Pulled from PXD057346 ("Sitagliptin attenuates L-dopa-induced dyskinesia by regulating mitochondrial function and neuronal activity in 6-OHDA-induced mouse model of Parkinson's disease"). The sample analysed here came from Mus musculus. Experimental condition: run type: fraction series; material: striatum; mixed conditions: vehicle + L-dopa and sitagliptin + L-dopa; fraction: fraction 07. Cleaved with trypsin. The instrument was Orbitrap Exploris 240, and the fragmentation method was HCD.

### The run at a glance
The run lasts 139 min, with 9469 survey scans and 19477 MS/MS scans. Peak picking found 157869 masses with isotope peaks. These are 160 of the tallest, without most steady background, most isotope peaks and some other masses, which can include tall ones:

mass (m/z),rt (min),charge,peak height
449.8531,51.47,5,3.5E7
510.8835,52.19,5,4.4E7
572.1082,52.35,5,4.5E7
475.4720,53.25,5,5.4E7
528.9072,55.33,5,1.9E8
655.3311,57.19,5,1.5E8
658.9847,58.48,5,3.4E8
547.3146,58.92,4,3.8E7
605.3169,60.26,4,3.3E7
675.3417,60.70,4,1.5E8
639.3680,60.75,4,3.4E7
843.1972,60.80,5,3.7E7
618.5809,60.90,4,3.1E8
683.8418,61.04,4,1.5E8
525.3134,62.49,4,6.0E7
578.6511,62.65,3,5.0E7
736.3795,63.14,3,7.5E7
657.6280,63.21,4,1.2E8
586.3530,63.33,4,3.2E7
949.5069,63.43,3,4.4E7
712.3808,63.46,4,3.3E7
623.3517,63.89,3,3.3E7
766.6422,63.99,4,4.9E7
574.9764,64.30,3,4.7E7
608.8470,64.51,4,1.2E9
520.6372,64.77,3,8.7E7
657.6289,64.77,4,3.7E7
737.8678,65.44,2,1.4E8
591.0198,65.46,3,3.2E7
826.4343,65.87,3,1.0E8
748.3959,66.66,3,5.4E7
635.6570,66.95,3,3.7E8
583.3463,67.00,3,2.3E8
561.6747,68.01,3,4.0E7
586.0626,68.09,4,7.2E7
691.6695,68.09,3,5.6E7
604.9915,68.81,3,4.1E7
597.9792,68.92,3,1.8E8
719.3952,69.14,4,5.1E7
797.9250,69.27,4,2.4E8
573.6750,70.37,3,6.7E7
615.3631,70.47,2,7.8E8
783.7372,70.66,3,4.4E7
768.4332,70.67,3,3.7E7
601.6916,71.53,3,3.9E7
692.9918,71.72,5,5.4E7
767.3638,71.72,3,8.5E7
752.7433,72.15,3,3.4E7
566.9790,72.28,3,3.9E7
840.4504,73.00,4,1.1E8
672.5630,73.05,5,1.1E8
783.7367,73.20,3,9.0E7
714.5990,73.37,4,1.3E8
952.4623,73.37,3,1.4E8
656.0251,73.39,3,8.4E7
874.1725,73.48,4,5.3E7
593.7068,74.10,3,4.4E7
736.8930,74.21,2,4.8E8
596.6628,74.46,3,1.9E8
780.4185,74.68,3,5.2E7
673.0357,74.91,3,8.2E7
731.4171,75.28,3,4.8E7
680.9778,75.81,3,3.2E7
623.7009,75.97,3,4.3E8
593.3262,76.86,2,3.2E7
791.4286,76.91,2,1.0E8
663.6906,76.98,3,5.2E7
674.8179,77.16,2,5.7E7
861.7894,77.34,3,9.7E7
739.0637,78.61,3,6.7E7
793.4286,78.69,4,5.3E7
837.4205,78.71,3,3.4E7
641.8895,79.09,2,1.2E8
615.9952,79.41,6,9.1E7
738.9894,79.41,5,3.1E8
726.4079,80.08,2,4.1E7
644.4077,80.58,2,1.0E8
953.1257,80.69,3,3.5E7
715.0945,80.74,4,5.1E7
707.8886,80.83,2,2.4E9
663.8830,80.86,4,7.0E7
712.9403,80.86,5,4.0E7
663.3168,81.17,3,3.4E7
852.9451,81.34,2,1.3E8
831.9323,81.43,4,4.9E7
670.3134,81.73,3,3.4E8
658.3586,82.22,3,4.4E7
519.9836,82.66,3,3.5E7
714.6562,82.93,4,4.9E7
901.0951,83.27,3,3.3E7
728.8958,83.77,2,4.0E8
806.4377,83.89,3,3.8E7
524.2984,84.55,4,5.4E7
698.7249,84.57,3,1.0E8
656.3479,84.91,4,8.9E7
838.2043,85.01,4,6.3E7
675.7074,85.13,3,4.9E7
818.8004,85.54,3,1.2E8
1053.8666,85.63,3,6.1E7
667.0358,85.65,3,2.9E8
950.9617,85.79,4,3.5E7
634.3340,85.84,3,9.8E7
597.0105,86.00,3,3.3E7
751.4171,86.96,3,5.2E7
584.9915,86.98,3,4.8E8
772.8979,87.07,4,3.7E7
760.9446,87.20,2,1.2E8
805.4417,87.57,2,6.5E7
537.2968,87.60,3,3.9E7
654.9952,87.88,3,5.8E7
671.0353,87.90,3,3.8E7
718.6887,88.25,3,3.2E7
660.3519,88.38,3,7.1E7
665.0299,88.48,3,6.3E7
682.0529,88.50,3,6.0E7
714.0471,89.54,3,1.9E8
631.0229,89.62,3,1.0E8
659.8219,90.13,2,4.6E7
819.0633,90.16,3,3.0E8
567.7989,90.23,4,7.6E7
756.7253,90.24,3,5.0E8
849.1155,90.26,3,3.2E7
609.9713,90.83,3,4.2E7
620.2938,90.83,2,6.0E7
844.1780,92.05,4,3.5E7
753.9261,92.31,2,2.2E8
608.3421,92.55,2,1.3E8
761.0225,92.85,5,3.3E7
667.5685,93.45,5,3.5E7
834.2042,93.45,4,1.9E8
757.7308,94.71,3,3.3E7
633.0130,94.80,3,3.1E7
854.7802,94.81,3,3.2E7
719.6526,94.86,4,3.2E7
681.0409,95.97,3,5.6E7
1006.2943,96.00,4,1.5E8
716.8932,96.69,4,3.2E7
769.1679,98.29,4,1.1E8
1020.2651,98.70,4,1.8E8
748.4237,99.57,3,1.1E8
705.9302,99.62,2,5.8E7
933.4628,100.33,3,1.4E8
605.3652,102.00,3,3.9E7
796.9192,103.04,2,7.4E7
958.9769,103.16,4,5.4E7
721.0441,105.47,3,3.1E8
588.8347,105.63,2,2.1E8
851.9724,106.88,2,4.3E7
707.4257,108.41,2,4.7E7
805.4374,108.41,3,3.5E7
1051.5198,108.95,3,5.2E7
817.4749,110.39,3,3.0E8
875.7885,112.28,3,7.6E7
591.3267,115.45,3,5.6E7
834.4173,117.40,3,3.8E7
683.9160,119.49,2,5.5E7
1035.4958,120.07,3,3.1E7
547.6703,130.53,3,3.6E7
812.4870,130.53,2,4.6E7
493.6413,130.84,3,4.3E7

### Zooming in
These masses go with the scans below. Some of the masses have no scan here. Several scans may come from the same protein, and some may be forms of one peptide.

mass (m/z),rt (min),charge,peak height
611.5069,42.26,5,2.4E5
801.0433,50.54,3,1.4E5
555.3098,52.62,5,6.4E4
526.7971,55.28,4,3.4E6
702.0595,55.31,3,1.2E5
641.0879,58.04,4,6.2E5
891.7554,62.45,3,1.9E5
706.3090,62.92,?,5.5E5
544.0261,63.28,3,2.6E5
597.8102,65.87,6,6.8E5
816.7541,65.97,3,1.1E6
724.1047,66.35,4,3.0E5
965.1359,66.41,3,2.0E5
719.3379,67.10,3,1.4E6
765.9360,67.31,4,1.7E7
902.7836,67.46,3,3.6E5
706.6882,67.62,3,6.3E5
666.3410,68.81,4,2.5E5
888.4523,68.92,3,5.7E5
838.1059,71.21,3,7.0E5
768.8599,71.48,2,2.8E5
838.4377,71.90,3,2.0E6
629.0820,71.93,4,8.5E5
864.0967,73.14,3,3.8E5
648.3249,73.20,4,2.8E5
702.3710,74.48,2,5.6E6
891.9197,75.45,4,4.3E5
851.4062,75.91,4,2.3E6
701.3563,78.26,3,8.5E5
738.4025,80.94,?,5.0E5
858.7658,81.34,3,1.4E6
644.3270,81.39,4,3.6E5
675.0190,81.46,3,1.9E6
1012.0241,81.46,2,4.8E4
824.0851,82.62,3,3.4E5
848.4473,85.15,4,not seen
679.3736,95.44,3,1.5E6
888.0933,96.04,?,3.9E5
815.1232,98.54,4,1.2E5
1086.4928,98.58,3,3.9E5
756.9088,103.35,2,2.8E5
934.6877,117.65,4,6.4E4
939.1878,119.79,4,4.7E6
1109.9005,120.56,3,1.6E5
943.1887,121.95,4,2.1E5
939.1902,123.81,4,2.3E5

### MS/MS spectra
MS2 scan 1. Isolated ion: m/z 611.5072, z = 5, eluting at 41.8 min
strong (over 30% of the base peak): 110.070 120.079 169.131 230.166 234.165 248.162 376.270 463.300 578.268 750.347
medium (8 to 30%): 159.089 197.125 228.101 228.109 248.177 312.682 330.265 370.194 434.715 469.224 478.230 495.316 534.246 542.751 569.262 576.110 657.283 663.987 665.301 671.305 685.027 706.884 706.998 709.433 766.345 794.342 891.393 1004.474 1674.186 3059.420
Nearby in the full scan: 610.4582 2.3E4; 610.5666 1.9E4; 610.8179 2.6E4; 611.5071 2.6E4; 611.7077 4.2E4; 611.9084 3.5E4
Candidate: [+229.1629]-KHEDESEAWLHRQNEEPVFSK[+229.1629] (prob. 75%) or K[+229.1629]HEDESEAWLHRQNEEPVFSK[+229.1629] (prob. 20%)
The fragments leave the site open.
What each peak is for the leading candidate: 376.270 y1 +K[+229.1629], 463.300 y2 +S, 709.433 y4 +VF, 495.316 b2 +[+229.1629]-KH, 248.162 b2 2+, 312.682 b3 2+ +E, 370.194 b4 2+ +D, 434.715 b5 2+ +E, 478.230 b6 2+ +S, 542.751 b7 2+ +E, 578.268 b8 2+ +A, 671.305 b9 2+ +W, 663.987 b14 3+, 706.998 b15 3+ +E, 469.224 b6-H2O 2+, 569.262 b8-H2O 2+, 330.265 a1, 169.131 internal-PV-CO, 197.125 internal-PV, 110.070 imm H, 120.079 imm F, 159.089 imm W, 230.166 intact tag

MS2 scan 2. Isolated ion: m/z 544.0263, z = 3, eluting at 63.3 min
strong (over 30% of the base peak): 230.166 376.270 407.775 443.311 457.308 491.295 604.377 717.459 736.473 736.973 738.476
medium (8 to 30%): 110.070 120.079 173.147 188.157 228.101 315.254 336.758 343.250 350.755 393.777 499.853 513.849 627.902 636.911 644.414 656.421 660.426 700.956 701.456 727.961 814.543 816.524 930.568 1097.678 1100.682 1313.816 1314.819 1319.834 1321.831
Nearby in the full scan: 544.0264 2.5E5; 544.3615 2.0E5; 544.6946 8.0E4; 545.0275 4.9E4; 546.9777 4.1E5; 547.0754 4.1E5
Candidate: [+229.1629]-LK[+229.1629]NVLLDK[+229.1629] (prob. 99%)
What each peak is: 376.270 y1 +K[+229.1629], 491.295 y2 +D, 604.377 y3 +L, 717.459 y4 +L, 816.524 y5 +V, 930.568 y6 +N, 644.414 y7 2+ +K[+229.1629], 343.250 b1 +[+229.1629]-L, 350.755 b2 2+ +K[+229.1629], 814.543 b3 +N, 407.775 b3 2+, 457.308 b4 2+ +V, 513.849 b5 2+ +L, 627.902 b7 2+ +LD, 315.254 a1, 230.166 intact tag

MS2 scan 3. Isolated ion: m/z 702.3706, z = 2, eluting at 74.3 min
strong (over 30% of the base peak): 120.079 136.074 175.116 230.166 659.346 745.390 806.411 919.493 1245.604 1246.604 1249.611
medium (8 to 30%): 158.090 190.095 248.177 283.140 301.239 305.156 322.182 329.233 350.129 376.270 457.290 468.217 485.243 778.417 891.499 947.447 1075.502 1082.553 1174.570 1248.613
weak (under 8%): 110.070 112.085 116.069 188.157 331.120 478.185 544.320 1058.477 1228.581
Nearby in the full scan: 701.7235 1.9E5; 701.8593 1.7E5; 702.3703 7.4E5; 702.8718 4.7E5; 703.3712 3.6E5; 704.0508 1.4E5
Candidate: [+229.1629]-VQSDFIYFR (prob. 99%)
What each peak is: 175.116 y1 +R, 322.182 y2 +F, 485.243 y3 +Y, 745.390 y5 +FI, 947.447 y7 +SD, 1075.502 y8 +Q, 329.233 b1 +[+229.1629]-V, 457.290 b2 +Q, 544.320 b3 +S, 659.346 b4 +D, 806.411 b5 +F, 919.493 b6 +I, 1082.553 b7 +Y, 158.090 y1-NH3, 305.156 y2-NH3, 468.217 y3-NH3, 1058.477 y8-NH3, 301.239 a1, 778.417 a5, 891.499 a6, 331.120 internal-QSD, 350.129 internal-SDF, 478.185 internal-QSDF, 112.085 imm R-NH3, 120.079 imm F, 136.074 imm Y, 230.166 intact tag

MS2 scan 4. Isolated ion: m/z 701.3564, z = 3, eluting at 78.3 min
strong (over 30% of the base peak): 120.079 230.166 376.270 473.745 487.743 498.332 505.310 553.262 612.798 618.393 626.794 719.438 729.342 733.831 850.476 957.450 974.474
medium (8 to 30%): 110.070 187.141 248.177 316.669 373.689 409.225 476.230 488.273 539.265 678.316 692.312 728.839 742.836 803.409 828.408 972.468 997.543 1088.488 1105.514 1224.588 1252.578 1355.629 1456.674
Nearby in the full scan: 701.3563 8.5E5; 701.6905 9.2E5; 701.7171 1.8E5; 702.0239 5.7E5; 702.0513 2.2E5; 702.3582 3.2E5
Candidate: [+229.1629]-MDRNVEMFMTIEK[+229.1629] (prob. 99%)
What each peak is: 376.270 y1 +K[+229.1629], 505.310 y2 +E, 618.393 y3 +I, 719.438 y4 +T, 850.476 y5 +M, 997.543 y6 +F, 476.230 b2 +[+229.1629]-MD, 316.669 b3 2+ +R, 373.689 b4 2+ +N, 974.474 b6 +VE, 487.743 b6 2+, 1105.514 b7 +M, 553.262 b7 2+, 1252.578 b8 +F, 626.794 b8 2+, 692.312 b9 2+ +M, 742.836 b10 2+ +T, 729.342 b4-NH3, 828.408 b5-NH3, 957.450 b6-NH3, 1088.488 b7-NH3, 733.831 b10-H2O 2+, 1224.588 a8, 120.079 imm F, 230.166 intact tag

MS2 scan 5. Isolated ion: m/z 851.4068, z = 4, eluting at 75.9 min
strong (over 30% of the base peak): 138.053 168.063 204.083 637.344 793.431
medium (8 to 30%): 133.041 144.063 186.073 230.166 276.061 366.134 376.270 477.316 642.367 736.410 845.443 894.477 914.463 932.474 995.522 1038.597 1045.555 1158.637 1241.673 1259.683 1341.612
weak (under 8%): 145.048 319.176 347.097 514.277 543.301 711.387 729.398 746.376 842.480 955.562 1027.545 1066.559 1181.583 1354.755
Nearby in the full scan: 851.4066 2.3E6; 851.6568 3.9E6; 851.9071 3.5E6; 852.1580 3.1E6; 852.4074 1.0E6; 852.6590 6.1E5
Candidate: not identified

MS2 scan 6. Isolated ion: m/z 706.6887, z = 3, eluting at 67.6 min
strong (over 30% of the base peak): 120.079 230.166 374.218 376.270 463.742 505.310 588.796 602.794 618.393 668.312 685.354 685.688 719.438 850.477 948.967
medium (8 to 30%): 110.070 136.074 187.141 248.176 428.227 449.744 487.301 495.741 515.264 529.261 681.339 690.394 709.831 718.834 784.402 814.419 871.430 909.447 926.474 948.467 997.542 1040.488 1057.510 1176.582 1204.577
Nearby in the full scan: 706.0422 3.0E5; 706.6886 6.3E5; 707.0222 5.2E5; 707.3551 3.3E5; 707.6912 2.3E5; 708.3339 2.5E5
Compared with scan 4, this peptide measures about 16.00 Da heavier. Shared peaks include that scan's y1, y2, y3, y4, y5 and y6. Shifted by that mass, divided by the ion's charge: that scan's b6 2+ to 495.741.
Candidate: [+229.1629]-M[+15.9949]DRNVEMFMTIEK[+229.1629] (prob. 98%)
What each peak is: 376.270 y1 +K[+229.1629], 505.310 y2 +E, 618.393 y3 +I, 719.438 y4 +T, 850.477 y5 +M, 997.542 y6 +F, 871.430 y12 2+, 495.741 b6 2+, 487.301 y2-H2O, 428.227 b2-CH4SO, 926.474 b6-CH4SO, 1057.510 b7-CH4SO, 1204.577 b8-CH4SO, 685.354 parent-CH4SO 3+, 120.079 imm F, 230.166 intact tag, 685.688 parent-CH4SO 3+ 13C

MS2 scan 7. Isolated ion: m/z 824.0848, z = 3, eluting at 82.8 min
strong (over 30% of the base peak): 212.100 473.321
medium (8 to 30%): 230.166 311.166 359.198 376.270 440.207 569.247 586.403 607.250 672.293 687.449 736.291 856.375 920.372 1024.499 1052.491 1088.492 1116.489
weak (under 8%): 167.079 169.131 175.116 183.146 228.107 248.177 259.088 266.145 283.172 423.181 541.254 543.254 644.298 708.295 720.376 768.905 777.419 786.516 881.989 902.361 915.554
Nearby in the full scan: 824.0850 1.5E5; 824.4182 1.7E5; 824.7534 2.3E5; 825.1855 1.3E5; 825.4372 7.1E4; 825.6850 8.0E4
Candidate: [+229.1629]-DM[+15.9949]DEPSPVPNVEEVTLPK[+229.1629] (prob. 99%)
What each peak is: 376.270 y1 +K[+229.1629], 473.321 y2 +P, 586.403 y3 +L, 687.449 y4 +T, 786.516 y5 +V, 915.554 y6 +E, 607.250 b3 +[+229.1629]-DM[+15.9949]D, 736.291 b4 +E, 920.372 b6 +PS, 1116.489 b8 +PV, 543.254 b3-CH4SO, 672.293 b4-CH4SO, 856.375 b6-CH4SO, 902.361 b6-H2O, 1052.491 b8-CH4SO, 708.295 a4, 1088.492 a8, 212.100 internal-PN, 259.088 internal-EE, 311.166 internal-VPN, 440.207 internal-PNVE, 569.247 internal-PNVEE, 230.166 intact tag

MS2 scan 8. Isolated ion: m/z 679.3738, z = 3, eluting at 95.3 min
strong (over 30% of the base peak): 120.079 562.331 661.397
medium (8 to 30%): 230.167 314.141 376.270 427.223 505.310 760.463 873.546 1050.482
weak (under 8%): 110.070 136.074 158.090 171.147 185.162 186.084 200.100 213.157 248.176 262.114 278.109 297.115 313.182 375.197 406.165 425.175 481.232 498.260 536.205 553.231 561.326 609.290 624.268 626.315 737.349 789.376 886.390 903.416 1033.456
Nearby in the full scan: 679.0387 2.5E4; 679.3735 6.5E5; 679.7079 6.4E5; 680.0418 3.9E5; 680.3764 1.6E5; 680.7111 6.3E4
Candidate: NAQLAQYNFILVVGEK[+229.1629] (prob. 99%)
What each peak is: 376.270 y1 +K[+229.1629], 505.310 y2 +E, 562.331 y3 +G, 661.397 y4 +V, 760.463 y5 +V, 873.546 y6 +L, 186.084 b2 +NA, 314.141 b3 +Q, 427.223 b4 +L, 498.260 b5 +A, 626.315 b6 +Q, 789.376 b7 +Y, 903.416 b8 +N, 1050.482 b9 +F, 297.115 b3-NH3, 481.232 b5-NH3, 609.290 b6-NH3, 886.390 b8-NH3, 1033.456 b9-NH3, 158.090 a2, 185.162 internal-LV-CO, 200.100 internal-AQ, 213.157 internal-LV, 262.114 internal-NF, 278.109 internal-YN, 313.182 internal-AQL, 375.197 internal-NFI, 406.165 internal-QYN, 425.175 internal-YNF, 553.231 internal-QYNF, 120.079 imm F, 136.074 imm Y, 230.167 intact tag

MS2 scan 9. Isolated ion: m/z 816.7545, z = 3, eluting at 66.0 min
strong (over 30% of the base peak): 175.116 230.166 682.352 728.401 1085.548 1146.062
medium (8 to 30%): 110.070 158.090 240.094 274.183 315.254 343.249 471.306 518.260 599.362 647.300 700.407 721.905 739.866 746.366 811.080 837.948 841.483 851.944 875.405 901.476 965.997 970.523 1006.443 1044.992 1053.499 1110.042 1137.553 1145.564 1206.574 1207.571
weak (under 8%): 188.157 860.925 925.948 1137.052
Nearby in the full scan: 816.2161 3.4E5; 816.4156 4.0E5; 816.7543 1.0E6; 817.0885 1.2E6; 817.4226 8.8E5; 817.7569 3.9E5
Candidate: [+229.1629]-LQQELEDK[+229.1629]MEVEQQSR (prob. 99%)
What each peak is: 175.116 y1 +R, 518.260 y4 +QQS, 647.300 y5 +E, 746.366 y6 +V, 875.405 y7 +E, 1006.443 y8 +M, 682.352 y9 2+ +K[+229.1629], 739.866 y10 2+ +D, 860.925 y12 2+ +LE, 1053.499 y15 2+ +QQE, 343.249 b1 +[+229.1629]-L, 471.306 b2 +Q, 599.362 b3 +Q, 728.401 b4 +E, 841.483 b5 +L, 970.523 b6 +E, 1085.548 b7 +D, 721.905 b8 2+ +K[+229.1629], 851.944 b10 2+ +ME, 901.476 b11 2+ +V, 965.997 b12 2+ +E, 158.090 y1-NH3, 1044.992 y15-NH3 2+, 315.254 a1, 700.407 a4, 811.080 parent-NH3 3+, 230.166 intact tag

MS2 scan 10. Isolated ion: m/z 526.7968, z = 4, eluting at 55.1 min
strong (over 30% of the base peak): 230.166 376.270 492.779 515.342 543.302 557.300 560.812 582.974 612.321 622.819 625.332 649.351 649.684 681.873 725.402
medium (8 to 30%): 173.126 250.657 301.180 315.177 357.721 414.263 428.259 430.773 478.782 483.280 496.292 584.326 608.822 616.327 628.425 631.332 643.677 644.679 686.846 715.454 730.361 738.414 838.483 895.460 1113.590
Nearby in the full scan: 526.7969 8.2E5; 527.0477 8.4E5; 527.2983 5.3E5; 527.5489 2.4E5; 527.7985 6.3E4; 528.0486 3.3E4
Candidate: [+229.1629]-NRELLEEMQSLRK[+229.1629] (prob. 99%)
What each peak is: 376.270 y1 +K[+229.1629], 430.773 y5 2+, 496.292 y6 2+ +M, 560.812 y7 2+ +E, 625.332 y8 2+ +E, 681.873 y9 2+ +L, 738.414 y10 2+ +L, 250.657 b2 2+ +[+229.1629]-NR, 315.177 b3 2+ +E, 428.259 b5 2+ +LL, 492.779 b6 2+ +E, 1113.590 b7 +E, 557.300 b7 2+, 622.819 b8 2+ +M, 686.846 b9 2+ +Q, 730.361 b10 2+ +S, 515.342 y2-NH3, 628.425 y3-NH3, 715.454 y4-NH3, 616.327 y8-H2O 2+, 483.280 b2-NH3, 612.321 b3-NH3, 725.402 b4-NH3, 838.483 b5-NH3, 230.166 intact tag

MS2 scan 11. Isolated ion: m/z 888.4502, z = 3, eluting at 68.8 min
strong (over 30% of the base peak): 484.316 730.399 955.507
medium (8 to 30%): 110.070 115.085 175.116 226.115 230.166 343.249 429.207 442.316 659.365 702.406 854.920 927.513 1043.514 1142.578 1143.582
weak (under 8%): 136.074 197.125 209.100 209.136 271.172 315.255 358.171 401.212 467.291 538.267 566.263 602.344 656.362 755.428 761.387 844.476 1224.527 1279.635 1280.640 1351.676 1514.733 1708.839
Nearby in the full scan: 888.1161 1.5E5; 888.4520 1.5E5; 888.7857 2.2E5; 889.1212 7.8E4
Candidate: [+229.1629]-LVC[+57.0215]GAPQPPYAHVC[+57.0215]QVGDPVLR via the M+1 peak (prob. 95%)
What each peak is: 175.116 y1 +R, 484.316 y4 +PVL, 656.362 y6 +GD, 755.428 y7 +V, 1043.514 y9 +C[+57.0215]Q, 1142.578 y10 +V, 1279.635 y11 +H, 343.249 b1 +[+229.1629]-L, 442.316 b2 +V, 602.344 b3 +C[+57.0215], 659.365 b4 +G, 730.399 b5 +A, 955.507 b7 +PQ, 271.172 y2-NH3, 467.291 y4-NH3, 315.255 a1, 702.406 a5, 927.513 a7, 197.125 internal-PV, 209.100 internal-AH, 226.115 internal-PQ, 358.171 internal-PPY, 429.207 internal-PPYA, 566.263 internal-PPYAH, 110.070 imm H, 136.074 imm Y, 230.166 intact tag, 1143.582 y10 13C, 1280.640 y11 13C

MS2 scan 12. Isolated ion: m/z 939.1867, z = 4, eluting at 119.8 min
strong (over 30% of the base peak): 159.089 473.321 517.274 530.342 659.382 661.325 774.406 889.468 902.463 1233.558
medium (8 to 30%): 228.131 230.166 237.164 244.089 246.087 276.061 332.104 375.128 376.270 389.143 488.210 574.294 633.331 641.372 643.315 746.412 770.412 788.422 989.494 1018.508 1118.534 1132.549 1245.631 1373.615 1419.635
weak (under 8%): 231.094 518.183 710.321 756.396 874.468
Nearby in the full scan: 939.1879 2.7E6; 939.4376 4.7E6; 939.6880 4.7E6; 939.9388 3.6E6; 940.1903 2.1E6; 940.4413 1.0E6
Candidate: [+229.1629]-ATDGSLQSEDWTLNMEIC[+57.0215]DIINETEEGPK[+229.1629] (prob. 99%)
What each peak is: 376.270 y1 +K[+229.1629], 473.321 y2 +P, 237.164 y2 2+, 530.342 y3 +G, 659.382 y4 +E, 788.422 y5 +E, 889.468 y6 +T, 1018.508 y7 +E, 1132.549 y8 +N, 1245.631 y9 +I, 517.274 b3 +[+229.1629]-ATD, 574.294 b4 +G, 661.325 b5 +S, 774.406 b6 +L, 902.463 b7 +Q, 989.494 b8 +S, 1118.534 b9 +E, 1233.558 b10 +D, 1419.635 b11 +W, 641.372 y4-H2O, 770.412 y5-H2O, 643.315 b5-H2O, 756.396 b6-H2O, 633.331 a5, 746.412 a6, 874.468 a7, 228.131 internal-LN, 231.094 internal-ET, 244.089 internal-NE, 246.087 internal-NM, 276.061 internal-C[+57.0215]D, 332.104 internal-SED, 375.128 internal-NME, 389.143 internal-IC[+57.0215]D, 488.210 internal-LNME, 518.183 internal-SEDW, 159.089 imm W, 230.166 intact tag

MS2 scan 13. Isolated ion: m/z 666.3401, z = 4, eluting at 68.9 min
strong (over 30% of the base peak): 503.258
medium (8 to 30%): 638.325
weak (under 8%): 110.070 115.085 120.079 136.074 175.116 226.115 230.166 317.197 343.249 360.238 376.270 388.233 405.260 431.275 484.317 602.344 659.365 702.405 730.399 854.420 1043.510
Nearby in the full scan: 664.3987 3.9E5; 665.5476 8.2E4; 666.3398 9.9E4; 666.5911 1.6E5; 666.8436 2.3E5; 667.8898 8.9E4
Candidate: [+229.1629]-LVC[+57.0215]GAPQPPYAHVC[+57.0215]QVGDPVLR (prob. 90%)
What each peak is: 175.116 y1 +R, 484.317 y4 +PVL, 1043.510 y9, 854.420 y15 2+, 343.249 b1 +[+229.1629]-L, 602.344 b3 +VC[+57.0215], 659.365 b4 +G, 730.399 b5 +A, 702.405 a5, 110.070 imm H, 136.074 imm Y, 230.166 intact tag

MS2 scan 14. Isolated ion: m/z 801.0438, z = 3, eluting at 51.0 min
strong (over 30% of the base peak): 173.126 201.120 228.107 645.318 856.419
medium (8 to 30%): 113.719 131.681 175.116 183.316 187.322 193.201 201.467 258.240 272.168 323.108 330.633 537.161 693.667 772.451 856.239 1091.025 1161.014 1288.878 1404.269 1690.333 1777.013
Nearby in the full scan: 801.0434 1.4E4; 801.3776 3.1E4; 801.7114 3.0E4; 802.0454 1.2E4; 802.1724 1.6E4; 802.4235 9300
Candidate: unassigned

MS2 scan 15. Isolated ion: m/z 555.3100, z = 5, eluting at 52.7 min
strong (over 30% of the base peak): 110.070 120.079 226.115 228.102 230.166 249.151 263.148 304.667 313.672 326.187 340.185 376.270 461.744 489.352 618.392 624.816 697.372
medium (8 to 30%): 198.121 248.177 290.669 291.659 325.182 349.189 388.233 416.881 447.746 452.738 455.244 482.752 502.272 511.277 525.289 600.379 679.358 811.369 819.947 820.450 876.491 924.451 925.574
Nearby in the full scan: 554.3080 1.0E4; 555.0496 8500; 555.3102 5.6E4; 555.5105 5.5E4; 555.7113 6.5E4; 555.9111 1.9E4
Candidate: [+229.1629]-ASHTAPQVLFSH[+57.0215]REPPLELK[+229.1629] (prob. 70%)
What each peak is: 376.270 y1 +K[+229.1629], 489.352 y2 +L, 618.392 y3 +E, 925.574 y6 +PPL, 819.947 y11 2+, 876.491 y12 2+ +L, 388.233 b2 +[+229.1629]-AS, 525.289 b3 +H, 263.148 b3 2+, 313.672 b4 2+ +T, 697.372 b5 +A, 349.189 b5 2+, 461.744 b7 2+ +PQ, 511.277 b8 2+ +V, 600.379 y3-H2O, 304.667 b4-H2O 2+, 679.358 b5-H2O, 340.185 b5-H2O 2+, 452.738 b7-H2O 2+, 502.272 b8-H2O 2+, 198.121 internal-PQ-CO, 226.115 internal-PQ, 325.182 internal-PQV, 110.070 imm H, 120.079 imm F, 230.166 intact tag, 820.450 y11 2+ 13C

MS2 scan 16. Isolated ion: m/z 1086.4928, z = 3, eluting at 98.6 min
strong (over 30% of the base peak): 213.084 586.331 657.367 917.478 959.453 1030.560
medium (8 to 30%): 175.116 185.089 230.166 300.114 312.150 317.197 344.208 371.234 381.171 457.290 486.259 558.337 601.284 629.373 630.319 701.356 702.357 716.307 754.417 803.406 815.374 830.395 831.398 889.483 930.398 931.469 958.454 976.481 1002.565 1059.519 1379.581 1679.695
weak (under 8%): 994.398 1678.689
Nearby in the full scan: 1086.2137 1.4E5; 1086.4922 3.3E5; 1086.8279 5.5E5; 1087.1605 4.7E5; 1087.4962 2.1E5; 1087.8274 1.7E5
Candidate: [+229.1629]-NLEAPYIPDVSSPSDTSNFDVDDDM[+15.9949]LR (prob. 90%)
What each peak is: 175.116 y1 +R, 994.398 y8, 344.208 b1 +[+229.1629]-N, 457.290 b2 +L, 586.331 b3 +E, 657.367 b4 +A, 754.417 b5 +P, 917.478 b6 +Y, 1030.560 b7 +I, 371.234 y3-CH4SO, 486.259 y4-CH4SO, 601.284 y5-CH4SO, 716.307 y6-CH4SO, 815.374 y7-CH4SO, 930.398 y8-CH4SO, 1379.581 y12-CH4SO, 1678.689 y15-CH4SO, 558.337 a3, 629.373 a4, 889.483 a6, 1002.565 a7, 185.089 internal-SP, 213.084 internal-PD, 300.114 internal-PSD, 312.150 internal-PDV, 230.166 intact tag, 1679.695 y15-CH4SO 13C

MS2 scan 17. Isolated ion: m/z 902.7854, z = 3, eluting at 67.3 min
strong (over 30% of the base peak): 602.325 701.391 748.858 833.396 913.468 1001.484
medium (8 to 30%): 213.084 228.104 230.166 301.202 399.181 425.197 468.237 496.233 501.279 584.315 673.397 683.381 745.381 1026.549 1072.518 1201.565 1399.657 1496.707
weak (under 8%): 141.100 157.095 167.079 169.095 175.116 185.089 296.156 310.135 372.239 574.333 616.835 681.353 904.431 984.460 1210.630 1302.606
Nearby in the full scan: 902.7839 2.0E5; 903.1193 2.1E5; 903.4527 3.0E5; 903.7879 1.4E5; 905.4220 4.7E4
Candidate: [+229.1629]-AAETVPDLPSPPTEAPAPASNTSTR (prob. 99%)
What each peak is: 175.116 y1 +R, 833.396 y8, 904.431 y9 +A, 1001.484 y10 +P, 1072.518 y11 +A, 1201.565 y12 +E, 1302.606 y13 +T, 1399.657 y14 +P, 1496.707 y15 +P, 748.858 y15 2+, 301.202 b1 +[+229.1629]-A, 372.239 b2 +A, 501.279 b3 +E, 602.325 b4 +T, 701.391 b5 +V, 913.468 b7 +PD, 1026.549 b8 +L, 1210.630 b10 +PS, 984.460 y10-NH3, 584.315 b4-H2O, 683.381 b5-H2O, 574.333 a4, 673.397 a5, 141.100 internal-AP-CO, 157.095 internal-PS-CO, 167.079 internal-PS-H2O, 169.095 internal-AP, 185.089 internal-PS, 213.084 internal-PD, 296.156 internal-PPT, 399.181 internal-PTEA, 425.197 internal-PPTE, 496.233 internal-PPTEA, 230.166 intact tag

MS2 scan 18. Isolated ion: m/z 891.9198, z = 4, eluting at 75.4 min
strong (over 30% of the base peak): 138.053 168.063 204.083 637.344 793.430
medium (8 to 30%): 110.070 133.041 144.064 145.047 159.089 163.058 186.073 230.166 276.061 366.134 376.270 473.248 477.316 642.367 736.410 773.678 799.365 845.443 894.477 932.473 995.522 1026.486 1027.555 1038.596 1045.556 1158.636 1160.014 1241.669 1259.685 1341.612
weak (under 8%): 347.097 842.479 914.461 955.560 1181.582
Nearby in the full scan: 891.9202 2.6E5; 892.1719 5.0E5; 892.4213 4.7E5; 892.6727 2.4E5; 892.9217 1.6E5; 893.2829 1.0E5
Candidate: no confident match

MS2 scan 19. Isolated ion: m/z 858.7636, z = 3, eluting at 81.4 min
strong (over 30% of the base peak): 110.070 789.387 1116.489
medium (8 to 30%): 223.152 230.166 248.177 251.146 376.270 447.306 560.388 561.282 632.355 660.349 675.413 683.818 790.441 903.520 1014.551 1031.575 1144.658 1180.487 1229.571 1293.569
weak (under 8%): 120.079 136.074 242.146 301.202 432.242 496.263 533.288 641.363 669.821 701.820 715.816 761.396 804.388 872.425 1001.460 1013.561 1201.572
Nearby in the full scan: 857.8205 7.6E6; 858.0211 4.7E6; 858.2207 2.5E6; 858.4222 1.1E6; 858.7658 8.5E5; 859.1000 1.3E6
Candidate: [+229.1629]-AMEVEM[+15.9949]EDLHLQIDDIAK[+229.1629] (prob. 99%)
What each peak is: 376.270 y1 +K[+229.1629], 447.306 y2 +A, 560.388 y3 +I, 675.413 y4 +D, 790.441 y5 +D, 903.520 y6 +I, 1031.575 y7 +Q, 1144.658 y8 +L, 641.363 y9 2+ +H, 301.202 b1 +[+229.1629]-A, 432.242 b2 +M, 561.282 b3 +E, 660.349 b4 +V, 789.387 b5 +E, 1180.487 b8 +M[+15.9949]ED, 1293.569 b9 +L, 715.816 b10 2+ +H, 1013.561 y7-H2O, 1014.551 y7-NH3, 632.355 y9-H2O 2+, 872.425 b6-CH4SO, 1001.460 b7-CH4SO, 1116.489 b8-CH4SO, 1229.571 b9-CH4SO, 533.288 a3, 761.396 a5, 223.152 internal-LH-CO, 242.146 internal-LQ, 251.146 internal-LH, 110.070 imm H, 230.166 intact tag

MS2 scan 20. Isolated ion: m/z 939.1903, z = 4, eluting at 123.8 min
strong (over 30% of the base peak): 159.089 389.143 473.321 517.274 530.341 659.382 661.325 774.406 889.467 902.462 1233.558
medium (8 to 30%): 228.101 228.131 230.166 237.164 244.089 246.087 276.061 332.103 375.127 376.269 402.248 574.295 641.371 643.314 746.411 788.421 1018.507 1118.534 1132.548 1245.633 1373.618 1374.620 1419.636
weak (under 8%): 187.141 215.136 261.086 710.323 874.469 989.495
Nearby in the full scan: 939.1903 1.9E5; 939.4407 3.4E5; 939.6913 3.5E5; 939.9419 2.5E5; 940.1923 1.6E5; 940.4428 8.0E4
The same precursor as scan 12, but 4 min later. The peaks in common include scan 12's y2 2+, y3, y4, y5, y6, y7, y8 and y9.
Candidate: [+229.1629]-ATDGSLQSEDWTLNMEIC[+57.0215]DIINETEEGPK[+229.1629] (prob. 99%)
What each peak is: 376.269 y1 +K[+229.1629], 473.321 y2 +P, 237.164 y2 2+, 530.341 y3 +G, 659.382 y4 +E, 788.421 y5 +E, 889.467 y6 +T, 1018.507 y7 +E, 1132.548 y8 +N, 1245.633 y9 +I, 402.248 b2 +[+229.1629]-AT, 517.274 b3 +D, 574.295 b4 +G, 661.325 b5 +S, 774.406 b6 +L, 902.462 b7 +Q, 989.495 b8 +S, 1118.534 b9 +E, 1233.558 b10 +D, 1419.636 b11 +W, 641.371 y4-H2O, 1374.620 y21-NH3 2+, 643.314 b5-H2O, 746.411 a6, 874.469 a7, 187.141 internal-TL-CO, 215.136 internal-TL, 228.131 internal-LN, 244.089 internal-NE, 246.087 internal-NM, 261.086 internal-ME, 276.061 internal-C[+57.0215]D, 332.103 internal-SED, 375.127 internal-NME, 389.143 internal-IC[+57.0215]D, 159.089 imm W, 230.166 intact tag

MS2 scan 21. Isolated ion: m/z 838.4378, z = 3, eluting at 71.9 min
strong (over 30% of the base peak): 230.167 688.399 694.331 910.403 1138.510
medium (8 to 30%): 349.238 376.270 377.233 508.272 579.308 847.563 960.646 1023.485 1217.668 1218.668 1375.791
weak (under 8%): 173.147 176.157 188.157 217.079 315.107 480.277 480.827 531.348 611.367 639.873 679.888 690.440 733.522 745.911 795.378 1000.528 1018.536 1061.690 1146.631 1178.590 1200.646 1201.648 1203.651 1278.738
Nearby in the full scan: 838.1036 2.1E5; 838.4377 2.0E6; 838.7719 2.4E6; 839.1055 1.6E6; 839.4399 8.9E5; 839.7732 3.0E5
Candidate: [+229.1629]-FMADTDLDPGC[+57.0215]TLNK[+229.1629]K[+229.1629] (prob. 99%)
What each peak is: 376.270 y1 +K[+229.1629], 733.522 y2 +K[+229.1629], 847.563 y3 +N, 960.646 y4 +L, 480.827 y4 2+, 1061.690 y5 +T, 531.348 y5 2+, 611.367 y6 2+ +C[+57.0215], 1278.738 y7 +G, 639.873 y7 2+, 1375.791 y8 +P, 688.399 y8 2+, 745.911 y9 2+ +D, 377.233 b1 +[+229.1629]-F, 508.272 b2 +M, 579.308 b3 +A, 694.331 b4 +D, 795.378 b5 +T, 910.403 b6 +D, 1023.485 b7 +L, 1138.510 b8 +D, 679.888 y8-NH3 2+, 349.238 a1, 480.277 a2, 217.079 internal-DT, 315.107 internal-PGC[+57.0215], 230.167 intact tag

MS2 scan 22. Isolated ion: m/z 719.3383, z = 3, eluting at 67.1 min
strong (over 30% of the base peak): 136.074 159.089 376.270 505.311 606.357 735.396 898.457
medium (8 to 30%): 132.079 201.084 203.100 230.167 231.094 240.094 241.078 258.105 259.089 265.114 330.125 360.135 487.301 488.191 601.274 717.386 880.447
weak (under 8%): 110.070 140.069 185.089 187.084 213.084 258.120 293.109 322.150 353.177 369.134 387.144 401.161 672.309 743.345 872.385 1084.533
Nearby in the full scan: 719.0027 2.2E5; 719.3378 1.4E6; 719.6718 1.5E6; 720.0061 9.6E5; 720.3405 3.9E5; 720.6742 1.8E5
Candidate: TEEQIAAEEAWYETEK[+229.1629] (prob. 99%)
What each peak is: 376.270 y1 +K[+229.1629], 505.311 y2 +E, 606.357 y3 +T, 735.396 y4 +E, 898.457 y5 +Y, 1084.533 y6 +W, 231.094 b2 +TE, 360.135 b3 +E, 488.191 b4 +Q, 601.274 b5 +I, 672.309 b6 +A, 743.345 b7 +A, 872.385 b8 +E, 487.301 y2-H2O, 717.386 y4-H2O, 880.447 y5-H2O, 213.084 b2-H2O, 203.100 a2, 201.084 internal-AE, 240.094 internal-EQ-H2O, 241.078 internal-EE-H2O, 258.105 internal-EQ, 258.120 internal-AW, 259.089 internal-EE, 265.114 internal-YE-CO, 293.109 internal-YE, 330.125 internal-AEE, 369.134 internal-EEQ-H2O, 387.144 internal-EEQ, 401.161 internal-AAEE, 136.074 imm Y, 159.089 imm W, 230.167 intact tag

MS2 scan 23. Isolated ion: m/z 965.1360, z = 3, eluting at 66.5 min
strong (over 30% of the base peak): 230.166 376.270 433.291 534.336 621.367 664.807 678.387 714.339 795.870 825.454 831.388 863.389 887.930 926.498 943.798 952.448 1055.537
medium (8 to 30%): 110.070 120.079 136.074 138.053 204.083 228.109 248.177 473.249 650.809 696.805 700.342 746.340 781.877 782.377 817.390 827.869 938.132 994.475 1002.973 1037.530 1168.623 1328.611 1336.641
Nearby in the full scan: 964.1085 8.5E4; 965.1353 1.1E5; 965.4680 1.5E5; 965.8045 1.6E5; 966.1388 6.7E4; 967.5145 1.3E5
Candidate: [+229.1629]-GGEATRM[+15.9949]EEGEVYAIETFGSTGK[+229.1629] (prob. 99%)
What each peak is: 376.270 y1 +K[+229.1629], 433.291 y2 +G, 534.336 y3 +T, 621.367 y4 +S, 678.387 y5 +G, 825.454 y6 +F, 926.498 y7 +T, 1055.537 y8 +E, 1168.623 y9 +I, 473.249 b3 +[+229.1629]-GGE, 696.805 b11 2+, 746.340 b12 2+ +V, 827.869 b13 2+ +Y, 863.389 b14 2+ +A, 1037.530 y8-H2O, 1328.611 b11-CH4SO, 943.798 parent-CH4SO 3+, 120.079 imm F, 136.074 imm Y, 230.166 intact tag

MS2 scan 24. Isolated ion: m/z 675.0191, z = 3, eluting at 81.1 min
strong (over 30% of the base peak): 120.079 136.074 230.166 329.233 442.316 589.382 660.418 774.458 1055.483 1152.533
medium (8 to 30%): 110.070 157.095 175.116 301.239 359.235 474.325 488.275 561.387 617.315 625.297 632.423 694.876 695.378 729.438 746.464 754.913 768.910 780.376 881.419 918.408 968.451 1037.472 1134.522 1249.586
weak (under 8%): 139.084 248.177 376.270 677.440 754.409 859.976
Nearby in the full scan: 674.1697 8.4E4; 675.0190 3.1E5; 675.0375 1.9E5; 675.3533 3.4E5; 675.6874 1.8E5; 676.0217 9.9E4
Candidate: [+229.1629]-VLFANPPSSTYEEALR (prob. 99%)
What each peak is: 175.116 y1 +R, 359.235 y3 +AL, 488.275 y4 +E, 617.315 y5 +E, 780.376 y6 +Y, 881.419 y7 +T, 968.451 y8 +S, 1055.483 y9 +S, 1152.533 y10 +P, 1249.586 y11 +P, 625.297 y11 2+, 329.233 b1 +[+229.1629]-V, 442.316 b2 +L, 589.382 b3 +F, 660.418 b4 +A, 774.458 b5 +N, 1037.472 y9-H2O, 1134.522 y10-H2O, 301.239 a1, 561.387 a3, 632.423 a4, 746.464 a5, 120.079 imm F, 136.074 imm Y, 230.166 intact tag

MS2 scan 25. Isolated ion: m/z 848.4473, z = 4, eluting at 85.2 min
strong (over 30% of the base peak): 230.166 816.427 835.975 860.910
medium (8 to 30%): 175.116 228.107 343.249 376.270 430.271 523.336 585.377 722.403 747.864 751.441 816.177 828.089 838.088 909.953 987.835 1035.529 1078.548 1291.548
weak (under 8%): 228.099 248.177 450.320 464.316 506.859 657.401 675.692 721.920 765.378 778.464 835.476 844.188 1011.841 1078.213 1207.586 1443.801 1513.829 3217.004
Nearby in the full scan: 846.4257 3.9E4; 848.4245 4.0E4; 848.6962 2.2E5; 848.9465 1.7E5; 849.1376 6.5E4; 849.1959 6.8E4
Candidate: [+229.1629]-ILNK[+229.1629]IESGELDPERMGSGIQYGDAALR (prob. 90%)
What each peak is: 175.116 y1 +R, 430.271 y4 +AAL, 765.378 y7 +YGD, 1207.586 y12, 747.864 y14 2+ +RM, 860.910 y16 2+ +PE, 343.249 b1 +[+229.1629]-I, 464.316 b4 2+ +LNK[+229.1629], 585.377 b6 2+ +IE, 657.401 b8 2+ +SG, 721.920 b9 2+ +E, 778.464 b10 2+ +L, 835.975 b11 2+ +D, 987.835 b23 3+, 844.188 parent-NH3 4+, 230.166 intact tag

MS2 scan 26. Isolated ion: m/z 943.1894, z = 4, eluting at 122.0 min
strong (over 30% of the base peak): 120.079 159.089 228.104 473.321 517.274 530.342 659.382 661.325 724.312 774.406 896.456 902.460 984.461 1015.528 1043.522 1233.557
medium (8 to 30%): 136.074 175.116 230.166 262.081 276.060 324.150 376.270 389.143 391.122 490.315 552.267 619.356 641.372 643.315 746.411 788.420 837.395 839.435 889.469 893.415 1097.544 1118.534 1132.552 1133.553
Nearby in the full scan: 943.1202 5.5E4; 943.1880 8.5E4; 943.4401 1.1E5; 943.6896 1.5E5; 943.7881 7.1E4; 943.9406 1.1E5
Relative to scan 20, the neutral mass is about 16.00 Da heavier. The peaks in common include that scan's b10, y1, y2, y3, y4, y5, y6 and y8.
Candidate: [+229.1629]-ATDGSLQSEDWTLNM[+15.9949]EIC[+57.0215]DIINETEEGPK[+229.1629] (prob. 90%)
What each peak is: 376.270 y1 +K[+229.1629], 473.321 y2 +P, 530.342 y3 +G, 659.382 y4 +E, 788.420 y5 +E, 889.469 y6 +T, 1132.552 y8 +NE, 517.274 b3 +[+229.1629]-ATD, 661.325 b5 +GS, 774.406 b6 +L, 902.460 b7 +Q, 1118.534 b9 +SE, 1233.557 b10 +D, 641.372 y4-H2O, 643.315 b5-H2O, 746.411 a6, 262.081 internal-NM[+15.9949], 276.060 internal-C[+57.0215]D, 389.143 internal-IC[+57.0215]D, 391.122 internal-NM[+15.9949]E, 159.089 imm W, 230.166 intact tag, 1133.553 y8 13C
Likely co-fragmented peptide: [+229.1629]-LFEYGGFPPESNYLFLGDYVDR [z=3] - 175.116 y1, 490.315 b2, 552.267 y4, 619.356 b3, 724.312 y6, 837.395 y7, 839.435 b5, 896.456 b6, 984.461 y8, 1043.522 b7, 1097.544 y9

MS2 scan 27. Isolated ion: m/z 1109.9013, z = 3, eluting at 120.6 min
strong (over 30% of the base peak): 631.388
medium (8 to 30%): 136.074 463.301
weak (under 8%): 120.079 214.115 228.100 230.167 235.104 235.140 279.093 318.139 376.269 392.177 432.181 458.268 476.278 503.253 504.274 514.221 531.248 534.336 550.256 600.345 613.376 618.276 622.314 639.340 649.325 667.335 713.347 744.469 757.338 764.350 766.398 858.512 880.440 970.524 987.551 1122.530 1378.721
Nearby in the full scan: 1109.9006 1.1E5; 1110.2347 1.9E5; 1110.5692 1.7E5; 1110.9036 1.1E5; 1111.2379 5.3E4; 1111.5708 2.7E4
Candidate: VYGSFLVNPEPGYNVSLLYDLENLPASK[+229.1629] (prob. 90%)
What each peak is: 376.269 y1 +K[+229.1629], 463.301 y2 +S, 534.336 y3 +A, 631.388 y4 +P, 744.469 y5 +L, 858.512 y6 +N, 987.551 y7 +E, 1378.721 y10 +YDL, 667.335 b6, 766.398 b7 +V, 880.440 b8 +N, 613.376 y4-H2O, 970.524 y7-NH3, 649.325 b6-H2O, 235.140 a2, 639.340 a6, 214.115 internal-VN, 235.104 internal-SF, 279.093 internal-YD, 318.139 internal-PGY, 392.177 internal-LYD, 432.181 internal-PGYN, 531.248 internal-PGYNV, 618.276 internal-PGYNVS, 120.079 imm F, 136.074 imm Y, 230.167 intact tag

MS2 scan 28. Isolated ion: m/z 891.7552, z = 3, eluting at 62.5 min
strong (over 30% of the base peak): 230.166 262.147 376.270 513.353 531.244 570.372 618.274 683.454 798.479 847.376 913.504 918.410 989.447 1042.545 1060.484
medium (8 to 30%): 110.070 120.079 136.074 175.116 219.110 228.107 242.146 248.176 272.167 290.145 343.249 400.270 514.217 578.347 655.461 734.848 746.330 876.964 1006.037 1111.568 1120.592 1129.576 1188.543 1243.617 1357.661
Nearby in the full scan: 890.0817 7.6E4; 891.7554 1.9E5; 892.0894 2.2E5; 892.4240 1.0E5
Candidate: [+229.1629]-LGLGLDDESNNQQAAATQSPGDSR (prob. 99%)
What each peak is: 175.116 y1 +R, 262.147 y2 +S, 531.244 y5 +PGD, 618.274 y6 +S, 746.330 y7 +Q, 847.376 y8 +T, 918.410 y9 +A, 989.447 y10 +A, 1060.484 y11 +A, 1188.543 y12 +Q, 343.249 b1 +[+229.1629]-L, 400.270 b2 +G, 513.353 b3 +L, 570.372 b4 +G, 683.454 b5 +L, 798.479 b6 +D, 913.504 b7 +D, 1042.545 b8 +E, 1129.576 b9 +S, 1243.617 b10 +N, 1357.661 b11 +N, 514.217 y5-NH3, 1111.568 b9-H2O, 655.461 a5, 230.166 intact tag

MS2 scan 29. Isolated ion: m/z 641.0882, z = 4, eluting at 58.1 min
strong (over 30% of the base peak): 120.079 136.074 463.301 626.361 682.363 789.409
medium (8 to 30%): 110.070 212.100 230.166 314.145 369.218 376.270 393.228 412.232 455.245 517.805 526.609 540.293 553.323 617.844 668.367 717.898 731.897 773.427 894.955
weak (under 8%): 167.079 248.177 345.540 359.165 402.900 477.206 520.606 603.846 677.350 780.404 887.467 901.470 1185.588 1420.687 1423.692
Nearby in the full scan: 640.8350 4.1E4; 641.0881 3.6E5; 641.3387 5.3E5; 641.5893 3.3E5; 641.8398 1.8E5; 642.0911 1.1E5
Candidate: [+229.1629]-YFHK[+229.1629]AEEVDPNFYSK[+229.1629] (prob. 99%)
What each peak is: 376.270 y1 +K[+229.1629], 463.301 y2 +S, 626.361 y3 +Y, 773.427 y4 +F, 887.467 y5 +N, 393.228 b1 +[+229.1629]-Y, 540.293 b2 +F, 677.350 b3 +H, 517.805 b4 2+ +K[+229.1629], 345.540 b4 3+, 553.323 b5 2+ +A, 369.218 b5 3+, 617.844 b6 2+ +E, 412.232 b6 3+, 682.363 b7 2+ +E, 455.245 b7 3+, 731.897 b8 2+ +V, 789.409 b9 2+ +D, 526.609 b9 3+, 894.955 b11 2+ +PN, 780.404 b9-H2O 2+, 212.100 internal-PN, 359.165 internal-PNF, 110.070 imm H, 120.079 imm F, 136.074 imm Y, 230.166 intact tag

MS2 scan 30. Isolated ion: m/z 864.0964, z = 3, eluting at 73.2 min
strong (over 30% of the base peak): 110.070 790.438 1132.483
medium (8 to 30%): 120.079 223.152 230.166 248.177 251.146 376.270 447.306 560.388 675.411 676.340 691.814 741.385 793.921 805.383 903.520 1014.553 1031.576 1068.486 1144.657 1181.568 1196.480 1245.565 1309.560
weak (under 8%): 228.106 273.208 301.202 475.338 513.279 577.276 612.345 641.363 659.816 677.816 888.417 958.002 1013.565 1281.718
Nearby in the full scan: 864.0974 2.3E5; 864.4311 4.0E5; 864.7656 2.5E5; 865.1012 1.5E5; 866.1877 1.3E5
Against scan 19, this peptide measures about 16.00 Da heavier. Recurring here: that scan's y2, y3, y4, y5, y6, y7, y8 and y9 2+. Shifted by that mass: scan 19's b3 to 577.276, b4 to 676.340, b5 to 805.383, b8 to 1196.480, b9 to 1309.560.
Candidate: [+229.1629]-AM[+15.9949]EVEM[+15.9949]EDLHLQIDDIAK[+229.1629] (prob. 99%)
What each peak is: 376.270 y1 +K[+229.1629], 447.306 y2 +A, 560.388 y3 +I, 675.411 y4 +D, 790.438 y5 +D, 903.520 y6 +I, 1031.576 y7 +Q, 1144.657 y8 +L, 1281.718 y9 +H, 641.363 y9 2+, 301.202 b1 +[+229.1629]-A, 577.276 b3 +M[+15.9949]E, 676.340 b4 +V, 805.383 b5 +E, 1196.480 b8 +M[+15.9949]ED, 1309.560 b9 +L, 1013.565 y7-H2O, 1014.553 y7-NH3, 513.279 b3-CH4SO, 612.345 b4-CH4SO, 741.385 b5-CH4SO, 888.417 b6-CH4SO, 1132.483 b8-CH4SO, 1245.565 b9-CH4SO, 273.208 a1, 223.152 internal-LH-CO, 251.146 internal-LH, 110.070 imm H, 230.166 intact tag

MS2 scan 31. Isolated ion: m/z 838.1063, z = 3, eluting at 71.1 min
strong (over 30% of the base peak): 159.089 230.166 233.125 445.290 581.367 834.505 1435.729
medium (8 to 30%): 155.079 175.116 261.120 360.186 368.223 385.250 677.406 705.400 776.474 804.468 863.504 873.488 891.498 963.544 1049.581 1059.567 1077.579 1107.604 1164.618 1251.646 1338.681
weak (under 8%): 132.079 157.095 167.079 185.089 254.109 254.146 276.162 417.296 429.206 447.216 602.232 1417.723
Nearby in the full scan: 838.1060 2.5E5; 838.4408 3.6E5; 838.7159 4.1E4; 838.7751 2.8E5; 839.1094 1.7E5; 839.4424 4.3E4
Candidate: SK[+229.1629]PYVSWPSSGGSEPGVPVPLR (prob. 98%)
What each peak is: 175.116 y1 +R, 385.250 y3 +PL, 581.367 y5 +PV, 834.505 y8 +PGV, 963.544 y9 +E, 1107.604 y11 +GS, 1164.618 y12 +G, 1251.646 y13 +S, 1338.681 y14 +S, 1435.729 y15 +P, 445.290 b2 +SK[+229.1629], 705.400 b4 +PY, 804.468 b5 +V, 891.498 b6 +S, 1077.579 b7 +W, 368.223 y3-NH3, 1417.723 y15-H2O, 873.488 b6-H2O, 1059.567 b7-H2O, 417.296 a2, 677.406 a4, 776.474 a5, 863.504 a6, 1049.581 a7, 155.079 internal-PG, 157.095 internal-GV, 167.079 internal-PS-H2O, 185.089 internal-PS, 233.125 internal-PY-CO, 254.146 internal-PGV, 261.120 internal-PY, 360.186 internal-PYV, 447.216 internal-PYVS, 159.089 imm W, 230.166 intact tag

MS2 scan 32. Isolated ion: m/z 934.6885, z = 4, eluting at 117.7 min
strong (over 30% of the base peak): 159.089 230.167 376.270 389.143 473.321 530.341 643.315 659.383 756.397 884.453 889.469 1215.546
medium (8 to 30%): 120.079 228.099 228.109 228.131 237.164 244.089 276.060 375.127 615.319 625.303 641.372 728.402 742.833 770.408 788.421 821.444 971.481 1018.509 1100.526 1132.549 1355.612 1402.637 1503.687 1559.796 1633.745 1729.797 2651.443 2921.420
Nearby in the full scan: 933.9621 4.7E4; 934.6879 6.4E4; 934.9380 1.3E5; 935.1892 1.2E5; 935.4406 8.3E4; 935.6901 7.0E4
Candidate: [+229.1629]-ATDGS[-18.0106]LQSEDWTLNMEIC[+57.0215]DIINETEEGPK[+229.1629] (prob. 35%) or [+229.1629]-AT[-18.0106]DGSLQSEDWTLNMEIC[+57.0215]DIINETEEGPK[+229.1629] (prob. 35%) or [+229.1629]-ATD[-18.0106]GSLQSEDWTLNMEIC[+57.0215]DIINETEEGPK[+229.1629] (prob. 20%)
The fragments leave the site open.
What each peak is for the leading candidate: 376.270 y1 +K[+229.1629], 473.321 y2 +P, 237.164 y2 2+, 530.341 y3 +G, 659.383 y4 +E, 788.421 y5 +E, 889.469 y6 +T, 1018.509 y7 +E, 1132.549 y8 +N, 643.315 b5, 756.397 b6 +L, 884.453 b7 +Q, 971.481 b8 +S, 1100.526 b9 +E, 1215.546 b10 +D, 1729.797 b14, 641.372 y4-H2O, 770.408 y5-H2O, 625.303 b5-H2O, 615.319 a5, 728.402 a6, 228.131 internal-LN, 244.089 internal-NE, 276.060 internal-C[+57.0215]D, 375.127 internal-NME, 389.143 internal-IC[+57.0215]D, 159.089 imm W, 230.167 intact tag

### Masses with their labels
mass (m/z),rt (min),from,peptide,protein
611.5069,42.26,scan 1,[+229.1629]-KHEDESEAWLHRQNEEPVFSK[+229.1629] (site uncertain),Dpp6
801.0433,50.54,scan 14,unlabelled,-
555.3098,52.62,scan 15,[+229.1629]-ASHTAPQVLFSH[+57.0215]REPPLELK[+229.1629] (uncertain),"Arpc2, if the peptide is right"
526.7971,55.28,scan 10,[+229.1629]-NRELLEEMQSLRK[+229.1629],Cdc42bpb
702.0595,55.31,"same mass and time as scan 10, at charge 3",[+229.1629]-NRELLEEMQSLRK[+229.1629],Cdc42bpb
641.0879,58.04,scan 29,[+229.1629]-YFHK[+229.1629]AEEVDPNFYSK[+229.1629],Rmdn1
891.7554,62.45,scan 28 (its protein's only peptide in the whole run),[+229.1629]-LGLGLDDESNNQQAAATQSPGDSR,Ep300 (rests on one peptide)
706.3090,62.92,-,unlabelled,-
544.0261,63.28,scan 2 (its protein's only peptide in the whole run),[+229.1629]-LK[+229.1629]NVLLDK[+229.1629],Dstyk (rests on one peptide)
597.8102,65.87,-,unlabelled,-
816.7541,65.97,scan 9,[+229.1629]-LQQELEDK[+229.1629]MEVEQQSR,Myo18a
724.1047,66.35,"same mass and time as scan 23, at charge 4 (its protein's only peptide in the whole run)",[+229.1629]-GGEATRM[+15.9949]EEGEVYAIETFGSTGK[+229.1629],Metap2 (rests on one peptide)
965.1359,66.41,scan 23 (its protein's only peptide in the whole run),[+229.1629]-GGEATRM[+15.9949]EEGEVYAIETFGSTGK[+229.1629],Metap2 (rests on one peptide)
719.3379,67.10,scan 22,TEEQIAAEEAWYETEK[+229.1629],Myo18a
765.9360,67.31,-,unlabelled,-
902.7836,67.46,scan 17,[+229.1629]-AAETVPDLPSPPTEAPAPASNTSTR,Tom1l2
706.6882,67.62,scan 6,[+229.1629]-M[+15.9949]DRNVEMFMTIEK[+229.1629],Smarcc2
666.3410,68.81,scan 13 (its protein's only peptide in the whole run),[+229.1629]-LVC[+57.0215]GAPQPPYAHVC[+57.0215]QVGDPVLR,Pdf (rests on one peptide)
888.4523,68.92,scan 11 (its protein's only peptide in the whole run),[+229.1629]-LVC[+57.0215]GAPQPPYAHVC[+57.0215]QVGDPVLR via the M+1 peak,Pdf (rests on one peptide)
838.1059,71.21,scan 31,SK[+229.1629]PYVSWPSSGGSEPGVPVPLR,Cdc42bpb
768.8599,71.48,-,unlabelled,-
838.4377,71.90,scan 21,[+229.1629]-FMADTDLDPGC[+57.0215]TLNK[+229.1629]K[+229.1629],Tars1
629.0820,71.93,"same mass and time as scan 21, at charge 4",[+229.1629]-FMADTDLDPGC[+57.0215]TLNK[+229.1629]K[+229.1629],Tars1
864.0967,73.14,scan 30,[+229.1629]-AM[+15.9949]EVEM[+15.9949]EDLHLQIDDIAK[+229.1629],Myo18a
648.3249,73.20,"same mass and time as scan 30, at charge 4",[+229.1629]-AM[+15.9949]EVEM[+15.9949]EDLHLQIDDIAK[+229.1629],Myo18a
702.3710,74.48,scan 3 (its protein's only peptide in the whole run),[+229.1629]-VQSDFIYFR,Dennd11 (rests on one peptide)
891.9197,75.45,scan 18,unlabelled,-
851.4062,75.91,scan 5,unlabelled,-
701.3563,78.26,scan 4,[+229.1629]-MDRNVEMFMTIEK[+229.1629],Smarcc2
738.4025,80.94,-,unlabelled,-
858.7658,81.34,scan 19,[+229.1629]-AMEVEM[+15.9949]EDLHLQIDDIAK[+229.1629],Myo18a
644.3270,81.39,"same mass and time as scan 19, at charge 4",[+229.1629]-AMEVEM[+15.9949]EDLHLQIDDIAK[+229.1629],Myo18a
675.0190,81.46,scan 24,[+229.1629]-VLFANPPSSTYEEALR,Rmdn1
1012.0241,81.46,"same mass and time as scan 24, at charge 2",[+229.1629]-VLFANPPSSTYEEALR,Rmdn1
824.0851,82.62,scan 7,[+229.1629]-DM[+15.9949]DEPSPVPNVEEVTLPK[+229.1629],Smarcc2
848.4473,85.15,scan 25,[+229.1629]-ILNK[+229.1629]IESGELDPERMGSGIQYGDAALR,Rab4a
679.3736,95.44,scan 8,NAQLAQYNFILVVGEK[+229.1629],Tars1 (or a close relative)
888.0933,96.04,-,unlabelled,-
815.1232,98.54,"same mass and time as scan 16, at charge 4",[+229.1629]-NLEAPYIPDVSSPSDTSNFDVDDDM[+15.9949]LR,Cdc42bpb
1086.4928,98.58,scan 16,[+229.1629]-NLEAPYIPDVSSPSDTSNFDVDDDM[+15.9949]LR,Cdc42bpb
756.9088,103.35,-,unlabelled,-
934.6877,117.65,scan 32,[+229.1629]-ATDGS[-18.0106]LQSEDWTLNMEIC[+57.0215]DIINETEEGPK[+229.1629] (site uncertain),Tom1l2
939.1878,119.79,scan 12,[+229.1629]-ATDGSLQSEDWTLNMEIC[+57.0215]DIINETEEGPK[+229.1629],Tom1l2
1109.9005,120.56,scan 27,VYGSFLVNPEPGYNVSLLYDLENLPASK[+229.1629],Arpc2
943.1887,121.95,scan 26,[+229.1629]-ATDGSLQSEDWTLNM[+15.9949]EIC[+57.0215]DIINETEEGPK[+229.1629],Tom1l2
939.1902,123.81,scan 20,[+229.1629]-ATDGSLQSEDWTLNMEIC[+57.0215]DIINETEEGPK[+229.1629],Tom1l2

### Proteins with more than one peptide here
- Scans 4, 6 and 7: 2 peptides of SWI/SNF complex subunit SMARCC2 (Smarcc2, Q6PDG5). These scans cover residues 117-129 and 342-359 of its 1213 residues.
- Scans 8 and 21: 2 peptides of Threonine--tRNA ligase 1, cytoplasmic (Tars1, Q9D0R2). These scans cover residues 645-660 and 663-678 of its 722 residues. 1 of the peptides could also come from a close relative.
- Scans 9, 19, 22 and 30: 3 peptides of Unconventional myosin-XVIIIa (Myo18a, Q9JMH9). These scans cover residues 336-351, 1385-1400 and 1704-1721 of its 2050 residues.
- Scans 10, 16 and 31: 3 peptides of Serine/threonine-protein kinase MRCK beta (Cdc42bpb, Q7TT50). These scans cover residues 352-378, 918-930 and 1637-1658 of its 1713 residues.
- Scans 12, 17, 20, 26 and 32: 2 peptides of TOM1-like protein 2 (Tom1l2, Q5SRX1). These scans cover residues 20-48 and 470-494 of its 507 residues.
- Scans 24 and 29: 2 peptides of Regulator of microtubule dynamics protein 1 (Rmdn1, Q9DCV4). These scans cover residues 226-256 of its 305 residues.